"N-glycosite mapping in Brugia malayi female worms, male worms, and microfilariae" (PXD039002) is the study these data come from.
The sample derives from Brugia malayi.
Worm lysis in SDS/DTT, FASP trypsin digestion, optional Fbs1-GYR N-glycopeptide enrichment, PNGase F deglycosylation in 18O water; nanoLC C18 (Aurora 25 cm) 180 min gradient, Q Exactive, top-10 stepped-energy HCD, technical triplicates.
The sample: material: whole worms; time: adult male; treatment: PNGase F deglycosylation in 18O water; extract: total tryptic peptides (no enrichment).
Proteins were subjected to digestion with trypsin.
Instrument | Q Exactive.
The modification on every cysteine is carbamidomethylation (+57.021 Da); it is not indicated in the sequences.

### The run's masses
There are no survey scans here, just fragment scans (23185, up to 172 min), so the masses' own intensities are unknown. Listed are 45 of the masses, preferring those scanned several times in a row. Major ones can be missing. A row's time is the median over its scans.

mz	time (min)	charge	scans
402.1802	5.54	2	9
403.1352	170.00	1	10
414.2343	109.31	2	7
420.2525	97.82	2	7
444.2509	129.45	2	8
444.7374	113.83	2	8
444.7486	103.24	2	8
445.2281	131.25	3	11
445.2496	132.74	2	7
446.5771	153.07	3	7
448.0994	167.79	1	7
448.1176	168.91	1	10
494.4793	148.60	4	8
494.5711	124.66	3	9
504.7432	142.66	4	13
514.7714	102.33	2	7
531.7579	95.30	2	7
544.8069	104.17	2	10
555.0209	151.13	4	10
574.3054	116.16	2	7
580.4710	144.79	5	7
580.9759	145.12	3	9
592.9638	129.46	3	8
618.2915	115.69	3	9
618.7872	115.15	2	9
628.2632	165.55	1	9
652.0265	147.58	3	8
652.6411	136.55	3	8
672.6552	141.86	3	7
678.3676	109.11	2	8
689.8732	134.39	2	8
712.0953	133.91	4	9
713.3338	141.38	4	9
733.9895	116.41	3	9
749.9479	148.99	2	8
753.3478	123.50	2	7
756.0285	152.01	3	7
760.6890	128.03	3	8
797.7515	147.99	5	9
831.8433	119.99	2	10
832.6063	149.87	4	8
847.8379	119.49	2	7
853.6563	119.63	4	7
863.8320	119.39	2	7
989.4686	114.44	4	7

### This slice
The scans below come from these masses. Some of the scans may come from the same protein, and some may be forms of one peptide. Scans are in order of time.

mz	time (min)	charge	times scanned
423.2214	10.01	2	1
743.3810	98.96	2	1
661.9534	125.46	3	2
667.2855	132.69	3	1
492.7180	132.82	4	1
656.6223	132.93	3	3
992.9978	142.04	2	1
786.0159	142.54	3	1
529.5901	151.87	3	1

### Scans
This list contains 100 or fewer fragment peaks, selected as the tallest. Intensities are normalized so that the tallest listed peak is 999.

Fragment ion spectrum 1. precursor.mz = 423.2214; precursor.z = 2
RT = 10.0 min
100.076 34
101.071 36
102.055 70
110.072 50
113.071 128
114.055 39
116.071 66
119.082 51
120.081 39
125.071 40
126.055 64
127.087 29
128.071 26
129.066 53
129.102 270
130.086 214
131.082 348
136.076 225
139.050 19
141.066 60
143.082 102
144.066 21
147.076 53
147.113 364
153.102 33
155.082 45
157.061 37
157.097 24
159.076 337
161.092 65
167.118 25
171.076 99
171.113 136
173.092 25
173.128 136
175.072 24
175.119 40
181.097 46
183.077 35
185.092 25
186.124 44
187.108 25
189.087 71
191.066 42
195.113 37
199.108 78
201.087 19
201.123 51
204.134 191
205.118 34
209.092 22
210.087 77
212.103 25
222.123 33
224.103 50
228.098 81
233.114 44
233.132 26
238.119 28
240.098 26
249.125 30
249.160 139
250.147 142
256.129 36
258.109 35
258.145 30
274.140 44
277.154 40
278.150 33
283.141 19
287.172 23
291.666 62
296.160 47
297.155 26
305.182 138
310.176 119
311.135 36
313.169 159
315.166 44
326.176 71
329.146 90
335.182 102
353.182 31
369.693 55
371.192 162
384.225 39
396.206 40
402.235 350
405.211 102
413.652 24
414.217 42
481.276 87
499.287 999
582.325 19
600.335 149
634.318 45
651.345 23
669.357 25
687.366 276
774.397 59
Matched peaks: y5 499.29, y1 147.11, y4 402.24, a2 131.08, b2 159.08, y7 687.37, y1-H2O 129.10, y1-NH3 130.09, y2 204.13, y6 600.34, y5²⁺ 250.15, y3 305.18, internal-TP-CO 171.11, y7-H2O²⁺ 335.18, internal-ST-H2O 171.08, b4-H2O 329.15, y5-H2O 481.28, b3-H2O 228.10, internal-TP 199.11, internal-ST 189.09, internal-ST-CO 161.09, y6-H2O²⁺ 291.67, b2-H2O 141.07, y8 774.40, internal-SS-CO 147.08, internal-TPP 296.16, internal-TP-H2O 181.10, y2-H2O 186.12, p-H2O²⁺ 414.22, y4-H2O 384.23, internal-SS-H2O 157.06, internal-PP 195.11, internal-PTG 256.13, internal-TPP-H2O 278.15, internal-PPTG 353.18, internal-PTG-H2O 238.12, internal-PP-CO 167.12, y2-NH3 187.11, y7-H2O 669.36, internal-SS 175.07, y3-H2O 287.17, y6-H2O 582.33
Peptide call: ASSTPPTGK
Confidence: 0.99

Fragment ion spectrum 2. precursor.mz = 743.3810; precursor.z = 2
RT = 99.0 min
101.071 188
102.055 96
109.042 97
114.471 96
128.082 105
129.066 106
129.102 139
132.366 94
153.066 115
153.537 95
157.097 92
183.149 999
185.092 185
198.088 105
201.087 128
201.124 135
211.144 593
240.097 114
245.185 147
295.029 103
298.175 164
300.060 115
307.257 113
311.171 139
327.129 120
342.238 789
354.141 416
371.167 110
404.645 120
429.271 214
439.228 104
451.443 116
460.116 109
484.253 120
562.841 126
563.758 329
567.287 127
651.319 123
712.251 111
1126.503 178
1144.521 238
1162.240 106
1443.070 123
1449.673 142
Matched peaks: y3 342.24, b3-NH3 354.14, b10 1144.52, y4 429.27, a1 101.07, b10-H2O 1126.50, internal-SPI 298.18, y2 245.19, b5-H2O 567.29, b4 484.25, b2-NH3 240.10, b3 371.17, imm(E) 102.06
Peptide call: QQNLTTNEQSPIL
Confidence: 0.90

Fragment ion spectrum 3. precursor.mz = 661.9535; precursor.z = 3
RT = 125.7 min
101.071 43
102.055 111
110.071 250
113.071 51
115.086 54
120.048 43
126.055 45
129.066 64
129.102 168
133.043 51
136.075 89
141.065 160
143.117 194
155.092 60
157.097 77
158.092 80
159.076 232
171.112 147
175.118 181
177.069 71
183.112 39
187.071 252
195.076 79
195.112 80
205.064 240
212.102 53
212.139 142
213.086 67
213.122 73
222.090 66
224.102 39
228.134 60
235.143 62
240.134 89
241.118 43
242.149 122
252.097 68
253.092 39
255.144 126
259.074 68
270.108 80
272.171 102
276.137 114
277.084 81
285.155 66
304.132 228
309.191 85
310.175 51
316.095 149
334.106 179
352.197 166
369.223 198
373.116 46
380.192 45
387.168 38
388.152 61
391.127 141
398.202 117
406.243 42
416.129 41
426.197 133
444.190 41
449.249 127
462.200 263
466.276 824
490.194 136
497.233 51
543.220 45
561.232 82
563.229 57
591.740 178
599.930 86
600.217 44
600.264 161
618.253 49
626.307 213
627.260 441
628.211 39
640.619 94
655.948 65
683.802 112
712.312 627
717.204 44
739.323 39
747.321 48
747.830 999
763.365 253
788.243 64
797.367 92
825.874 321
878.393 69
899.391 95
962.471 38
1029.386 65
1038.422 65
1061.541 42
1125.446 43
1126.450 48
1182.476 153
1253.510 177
Matched peaks: y14²⁺ 747.83, y4 466.28, y13²⁺ 712.31, y11²⁺ 627.26, y16²⁺ 825.87, a5 462.20, y6 763.37, b2 187.07, imm(H) 110.07, internal-M(ox)G 205.06, a2 159.08, internal-M(ox)GV 304.13, y5 626.31, y3 369.22, internal-VA-CO 143.12, y1 175.12, b3 334.11, y10²⁺ 591.74, y11 1253.51, internal-GV-CO 129.10, y3-NH3 352.20, y17³⁺ 13C 600.26, y10 1182.48, b3-H2O 316.10, internal-VA 171.11, b4 391.13, b5 490.19, b5-CH4SO 426.20, y4-NH3 449.25, y2-NH3 255.14, internal-AGI 242.15, y12²⁺ 683.80, imm(E) 102.06, y2 272.17, y17²⁺ 899.39, p-CH4SO³⁺ 640.62, y15²⁺ 797.37, y17³⁺ 599.93, b6 561.23, internal-EM(ox) 277.08, b3-CH4SO 270.11, y1-NH3 158.09, internal-PP 195.11, internal-GV 157.10, internal-M(ox)G-CO 177.07, y7 878.39, internal-EM(ox)-H2O 259.07, internal-GVAG 285.16, y8 1038.42, p-H2O³⁺ 655.95, internal-AG 129.07, internal-GVA 228.13, y9²⁺ 563.23, imm(C(cam)) 133.04, b6-CH4SO 497.23, b7 618.25, y9 13C 1126.45, b4-H2O 373.12, b6-H2O 543.22, y9 1125.45, internal-AG-CO 101.07, internal-DH 253.09, y14-NH3²⁺ 739.32
Peptide call: GEM(ox)GVAGIAGSCDHCPPPR
Confidence: 0.99

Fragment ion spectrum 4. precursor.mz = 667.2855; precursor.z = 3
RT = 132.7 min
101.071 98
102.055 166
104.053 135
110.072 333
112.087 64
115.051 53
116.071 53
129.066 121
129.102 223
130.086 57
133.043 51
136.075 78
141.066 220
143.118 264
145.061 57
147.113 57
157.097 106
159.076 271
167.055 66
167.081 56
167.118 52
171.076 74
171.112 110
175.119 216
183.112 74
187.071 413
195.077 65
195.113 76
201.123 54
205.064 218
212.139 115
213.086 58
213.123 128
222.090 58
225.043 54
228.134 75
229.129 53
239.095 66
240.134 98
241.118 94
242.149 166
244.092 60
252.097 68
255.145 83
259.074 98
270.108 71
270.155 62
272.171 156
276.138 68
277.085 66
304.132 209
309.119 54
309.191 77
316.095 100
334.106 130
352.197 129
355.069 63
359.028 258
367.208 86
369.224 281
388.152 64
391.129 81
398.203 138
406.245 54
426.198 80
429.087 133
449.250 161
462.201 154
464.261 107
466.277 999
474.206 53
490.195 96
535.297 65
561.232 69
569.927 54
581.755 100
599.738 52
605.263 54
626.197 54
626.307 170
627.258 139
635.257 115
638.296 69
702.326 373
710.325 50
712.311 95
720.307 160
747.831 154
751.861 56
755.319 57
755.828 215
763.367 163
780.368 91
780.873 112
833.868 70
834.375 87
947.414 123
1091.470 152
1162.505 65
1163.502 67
Matched peaks: none made
Peptide call: unknown

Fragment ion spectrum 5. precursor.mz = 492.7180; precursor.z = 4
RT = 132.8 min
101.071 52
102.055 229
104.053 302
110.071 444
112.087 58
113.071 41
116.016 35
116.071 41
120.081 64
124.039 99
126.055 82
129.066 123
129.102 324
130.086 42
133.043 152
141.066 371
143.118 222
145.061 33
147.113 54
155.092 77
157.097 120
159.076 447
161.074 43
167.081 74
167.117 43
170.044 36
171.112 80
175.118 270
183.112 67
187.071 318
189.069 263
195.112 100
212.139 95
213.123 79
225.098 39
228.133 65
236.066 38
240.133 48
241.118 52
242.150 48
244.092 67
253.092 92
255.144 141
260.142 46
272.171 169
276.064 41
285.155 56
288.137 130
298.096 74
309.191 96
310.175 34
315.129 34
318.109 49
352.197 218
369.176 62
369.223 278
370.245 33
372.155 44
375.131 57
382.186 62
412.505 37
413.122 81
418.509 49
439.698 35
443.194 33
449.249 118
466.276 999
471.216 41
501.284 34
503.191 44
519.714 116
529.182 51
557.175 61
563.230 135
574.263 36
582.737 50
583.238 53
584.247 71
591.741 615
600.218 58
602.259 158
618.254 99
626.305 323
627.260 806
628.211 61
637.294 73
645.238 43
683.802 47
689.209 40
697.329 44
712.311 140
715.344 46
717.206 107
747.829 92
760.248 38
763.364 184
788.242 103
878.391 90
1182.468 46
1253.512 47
Against scan 3, the neutral mass is about 16.00 Da lighter. The peaks in common include scan 3's y9²⁺, y10, y10²⁺, y11, y11²⁺, y12²⁺, y13²⁺ and y14²⁺. Moved by the same mass: scan 3's b3 to 318.11, b4 to 375.13, b7 to 602.26.
Matched peaks: y4 466.28, y11²⁺ 627.26, y10²⁺ 591.74, a2 159.08, imm(H) 110.07, internal-GV-CO 129.10, y5 626.31, b2 187.07, imm(M) 104.05, y3 369.22, y1 175.12, internal-MG 189.07, imm(E) 102.06, internal-VA-CO 143.12, y3-NH3 352.20, y6 763.36, y2 272.17, b7 602.26, imm(C(cam)) 133.04, y2-NH3 255.14, y13²⁺ 712.31, y9²⁺ 563.23, internal-MGV 288.14, internal-AG 129.07, internal-GV 157.10, y4-NH3 449.25, y8²⁺ 519.71, internal-PP 195.11, y11-H2O²⁺ 618.25, internal-DH 253.09, y14²⁺ 747.83, y7 878.39, internal-CDH 413.12, internal-VA 171.11, internal-HC 298.10, b7-H2O 584.25, internal-GVA 228.13, y6²⁺ 382.19, imm(R-NH3) 112.09, b4 375.13, internal-GVAG 285.16, y10-H2O²⁺ 13C 583.24, internal-AG-CO 101.07, y10-H2O²⁺ 582.74, b3 318.11, y11³⁺ 418.51, internal-AGI 242.15, y11 1253.51, y12²⁺ 683.80, b8 715.34, y10 1182.47, b8-H2O 697.33, internal-PP-CO 167.12, internal-MG-CO 161.07, internal-CD 276.06, internal-DH-CO 225.10, a7 574.26, y7²⁺ 439.70, internal-GS 145.06
Peptide call: GEMGVAGIAGSCDHCPPPR
Confidence: 0.99

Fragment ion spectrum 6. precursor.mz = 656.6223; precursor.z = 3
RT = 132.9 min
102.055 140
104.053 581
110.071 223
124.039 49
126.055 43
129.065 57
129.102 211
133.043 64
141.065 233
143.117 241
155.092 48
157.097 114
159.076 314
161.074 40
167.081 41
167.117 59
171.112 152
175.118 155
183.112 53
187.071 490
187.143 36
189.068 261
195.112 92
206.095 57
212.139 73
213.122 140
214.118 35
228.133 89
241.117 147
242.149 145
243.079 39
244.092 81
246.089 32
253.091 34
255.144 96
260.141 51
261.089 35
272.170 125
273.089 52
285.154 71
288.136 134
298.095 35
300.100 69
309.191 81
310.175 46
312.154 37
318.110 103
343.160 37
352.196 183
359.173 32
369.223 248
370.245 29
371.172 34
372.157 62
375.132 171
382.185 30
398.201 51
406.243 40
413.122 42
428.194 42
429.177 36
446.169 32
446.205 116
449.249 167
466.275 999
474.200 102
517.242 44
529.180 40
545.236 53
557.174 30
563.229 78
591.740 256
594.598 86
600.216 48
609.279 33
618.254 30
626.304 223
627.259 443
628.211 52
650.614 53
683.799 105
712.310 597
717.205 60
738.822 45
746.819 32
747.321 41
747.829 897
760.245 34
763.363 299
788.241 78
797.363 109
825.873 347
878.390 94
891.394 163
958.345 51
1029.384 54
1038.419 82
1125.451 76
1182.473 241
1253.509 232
Same neutral mass as scan 5, in a different charge state and at about the same time. The peaks in common include that scan's y9²⁺, y10, y10²⁺, y11, y11²⁺, y12²⁺, y13²⁺ and y14²⁺.
Matched peaks: y4 466.28, y14²⁺ 747.83, y13²⁺ 712.31, imm(M) 104.05, b2 187.07, y11²⁺ 627.26, y16²⁺ 825.87, a2 159.08, y6 763.36, internal-MG 189.07, y10²⁺ 591.74, y3 369.22, internal-VA-CO 143.12, y10 1182.47, y11 1253.51, imm(H) 110.07, y5 626.30, internal-GV-CO 129.10, y3-NH3 352.20, b4 375.13, y4-NH3 449.25, y17²⁺ 891.39, y1 175.12, internal-VA 171.11, internal-AGI 242.15, imm(E) 102.06, internal-MGV 288.14, y2 272.17, a5 446.21, internal-GV 157.10, y15²⁺ 797.36, y12²⁺ 683.80, b3 318.11, b5 474.20, y2-NH3 255.14, y7 878.39, internal-PP 195.11, internal-GVA 228.13, y17³⁺ 594.60, y8 1038.42, y9²⁺ 563.23, y9 1125.45, internal-GVAG 285.15, b3-H2O 300.10, imm(C(cam)) 133.04, internal-PP-CO 167.12, internal-AG 129.07, b6 545.24, p-H2O³⁺ 650.61, y14-H2O²⁺ 738.82, a6 517.24, internal-CDH 413.12, internal-MG-CO 161.07, internal-EM-H2O 243.08, internal-HC 298.10, internal-EM 261.09, internal-DH 253.09, y5-NH3 609.28, internal-MGVA 359.17, y6²⁺ 382.19, y11-H2O²⁺ 618.25
Peptide call: GEMGVAGIAGSCDHCPPPR
Confidence: 0.99

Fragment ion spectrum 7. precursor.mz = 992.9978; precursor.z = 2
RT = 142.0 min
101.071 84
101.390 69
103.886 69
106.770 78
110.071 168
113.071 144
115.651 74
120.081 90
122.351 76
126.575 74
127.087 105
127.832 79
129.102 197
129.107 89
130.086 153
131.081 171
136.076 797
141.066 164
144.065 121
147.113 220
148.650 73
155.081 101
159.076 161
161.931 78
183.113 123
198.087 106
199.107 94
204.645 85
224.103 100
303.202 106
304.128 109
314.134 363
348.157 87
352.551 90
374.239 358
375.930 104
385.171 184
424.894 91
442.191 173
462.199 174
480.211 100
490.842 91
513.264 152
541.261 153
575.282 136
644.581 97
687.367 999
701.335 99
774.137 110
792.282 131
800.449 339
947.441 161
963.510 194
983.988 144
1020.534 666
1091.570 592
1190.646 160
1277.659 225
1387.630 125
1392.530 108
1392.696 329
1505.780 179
Matched peaks: y7 687.37, imm(Y) 136.08, y10 1020.53, y11 1091.57, internal-PTD 314.13, y4 374.24, y8 800.45, y14 1392.70, y13 1277.66, y1 147.11, y1-H2O 129.10, y9 963.51, internal-PTDA 385.17, y15 1505.78, b5-H2O 462.20, internal-PTDAG 442.19, a2 131.08, b2-H2O 141.07, b10-H2O 947.44, b2 159.08, y12 1190.65, y1-NH3 130.09, internal-PTDAGV 541.26, p-H2O²⁺ 983.99, b6-H2O 575.28, b3-H2O 198.09, y3 303.20, b5 480.21, internal-PT 199.11
Peptide call: GTGTYLN(deam)SVAGYLPTDAGVK
Confidence: 0.90

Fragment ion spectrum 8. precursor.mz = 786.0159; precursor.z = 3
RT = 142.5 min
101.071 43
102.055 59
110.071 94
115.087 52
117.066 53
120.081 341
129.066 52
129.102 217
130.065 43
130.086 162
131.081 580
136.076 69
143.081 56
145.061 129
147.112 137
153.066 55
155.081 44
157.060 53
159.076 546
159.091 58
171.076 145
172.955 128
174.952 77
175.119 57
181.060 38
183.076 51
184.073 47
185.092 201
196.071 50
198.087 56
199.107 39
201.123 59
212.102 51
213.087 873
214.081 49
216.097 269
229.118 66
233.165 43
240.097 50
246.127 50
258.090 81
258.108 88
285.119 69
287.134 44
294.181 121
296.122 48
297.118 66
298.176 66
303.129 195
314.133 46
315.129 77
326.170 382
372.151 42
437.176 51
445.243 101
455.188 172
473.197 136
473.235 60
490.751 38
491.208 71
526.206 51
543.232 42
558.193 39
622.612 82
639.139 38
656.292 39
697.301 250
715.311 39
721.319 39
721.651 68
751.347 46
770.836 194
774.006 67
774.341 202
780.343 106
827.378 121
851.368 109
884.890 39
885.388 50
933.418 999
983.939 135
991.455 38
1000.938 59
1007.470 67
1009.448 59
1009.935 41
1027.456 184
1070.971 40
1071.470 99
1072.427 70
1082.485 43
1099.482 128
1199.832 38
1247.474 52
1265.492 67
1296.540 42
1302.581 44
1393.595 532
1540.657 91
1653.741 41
Matched peaks: y16²⁺ 933.42, internal-PD 213.09, a2 131.08, b2 159.08, y12 1393.60, internal-PDL 326.17, imm(F) 120.08, b3 216.10, y6 697.30, y1-H2O 129.10, internal-PD-CO 185.09, b4 303.13, y13²⁺ 770.84, y18²⁺ 1027.46, y1-NH3 130.09, y1 147.11, b6-H2O 473.20, y17²⁺ 983.94, internal-GS 145.06, y20²⁺ 1099.48, y14²⁺ 827.38, y2 294.18, y8 851.37, p-NH3³⁺ 780.34, y19²⁺ 13C 1071.47, y13 1540.66, internal-PC 258.09, b6 491.21, b4-H2O 285.12, y9 1007.47, internal-DL 229.12, internal-PDLF 473.24, imm(E) 102.06, internal-DL-CO 201.12, b3-H2O 198.09, internal-GS-CO 117.07, internal-AG 129.07, y15²⁺ 13C 885.39, internal-TPD-H2O 296.12, internal-TPD 314.13, internal-PG 155.08, internal-AG-CO 101.07, internal-PCER 543.23, b5-H2O 372.15, y11 1296.54, y14 1653.74, y19²⁺ 1070.97, internal-TP 199.11, internal-PGCGGE 558.19, y15²⁺ 884.89
Peptide call: SAGSSTPDLFPCERPGCGGEFK
Confidence: 0.99

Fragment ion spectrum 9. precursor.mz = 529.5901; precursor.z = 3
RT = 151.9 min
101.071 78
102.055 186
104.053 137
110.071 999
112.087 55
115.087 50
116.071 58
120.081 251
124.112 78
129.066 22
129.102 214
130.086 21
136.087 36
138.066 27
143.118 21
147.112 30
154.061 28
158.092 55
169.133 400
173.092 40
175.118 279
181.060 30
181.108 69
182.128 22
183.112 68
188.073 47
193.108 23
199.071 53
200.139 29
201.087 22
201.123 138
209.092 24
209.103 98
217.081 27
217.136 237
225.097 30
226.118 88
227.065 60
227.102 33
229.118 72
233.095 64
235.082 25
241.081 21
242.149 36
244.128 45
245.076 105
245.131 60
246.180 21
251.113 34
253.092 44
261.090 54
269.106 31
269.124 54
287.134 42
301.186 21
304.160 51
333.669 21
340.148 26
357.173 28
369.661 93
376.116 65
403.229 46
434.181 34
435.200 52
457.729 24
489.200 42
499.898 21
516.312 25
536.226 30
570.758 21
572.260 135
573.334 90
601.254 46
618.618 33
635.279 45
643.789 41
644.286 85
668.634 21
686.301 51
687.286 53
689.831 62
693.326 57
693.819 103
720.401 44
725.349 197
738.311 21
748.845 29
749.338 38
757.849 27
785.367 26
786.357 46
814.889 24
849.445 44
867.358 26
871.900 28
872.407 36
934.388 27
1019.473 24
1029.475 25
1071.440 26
Matched peaks: imm(H) 110.07, y1 175.12, imm(F) 120.08, y12²⁺ 725.35, imm(E) 102.06, b2 209.10, b6²⁺ 369.66, y5 573.33, a2 181.11, y11²⁺ 689.83, imm(R-NH3) 112.09, y1-NH3 158.09, y2 304.16, y3 403.23, y7 849.45, y6 720.40, y2-NH3 287.13, b7²⁺ 434.18, b9²⁺ 536.23, b7 867.36, b9 1071.44, y4 516.31, b6 738.31
Peptide call: HAEREDEFGLVER
Confidence: 0.99
Apparently also in the isolation window: LMEDLQVEEDKVNHMER, 4+, precursor 529.50. Ions: b2 245.13, y3 435.20, b4 489.20, y4 572.26, y5 686.30, y6 785.37

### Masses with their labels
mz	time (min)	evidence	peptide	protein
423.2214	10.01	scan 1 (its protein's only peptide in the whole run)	ASSTPPTGK	Bma-sdhb-1 (rests on one peptide)
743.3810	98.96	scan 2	QQNLTTNEQSPIL	Bm10991 (A0A0K0IQ83)
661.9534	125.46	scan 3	GEM(ox)GVAGIAGSCDHCPPPR	Bm4507, isoform b (A0A0J9XPR8)
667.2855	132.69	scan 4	not assigned	-
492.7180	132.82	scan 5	GEMGVAGIAGSCDHCPPPR	Bm4507, isoform b (A0A0J9XPR8)
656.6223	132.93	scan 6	GEMGVAGIAGSCDHCPPPR	Bm4507, isoform b (A0A0J9XPR8)
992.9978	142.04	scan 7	GTGTYLN(deam)SVAGYLPTDAGVK	Bm4507, isoform b (A0A0J9XPR8)
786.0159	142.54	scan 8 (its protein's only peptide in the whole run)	SAGSSTPDLFPCERPGCGGEFK	Bma-eif-2gamma (rests on one peptide)
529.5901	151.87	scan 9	HAEREDEFGLVER	Bm10991 (A0A0K0IQ83)

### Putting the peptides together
- Scans 2 and 9: 2 peptides of Bm10991 (Bm10991, A0A0K0IQ83). These scans cover residues 110-122 and 182-194 of its 194 residues.
- Scans 3, 5, 6 and 7: 2 peptides of Bm4507, isoform b (Bm4507, A0A0J9XPR8). These scans cover residues 115-134 and 317-335 of its 340 residues.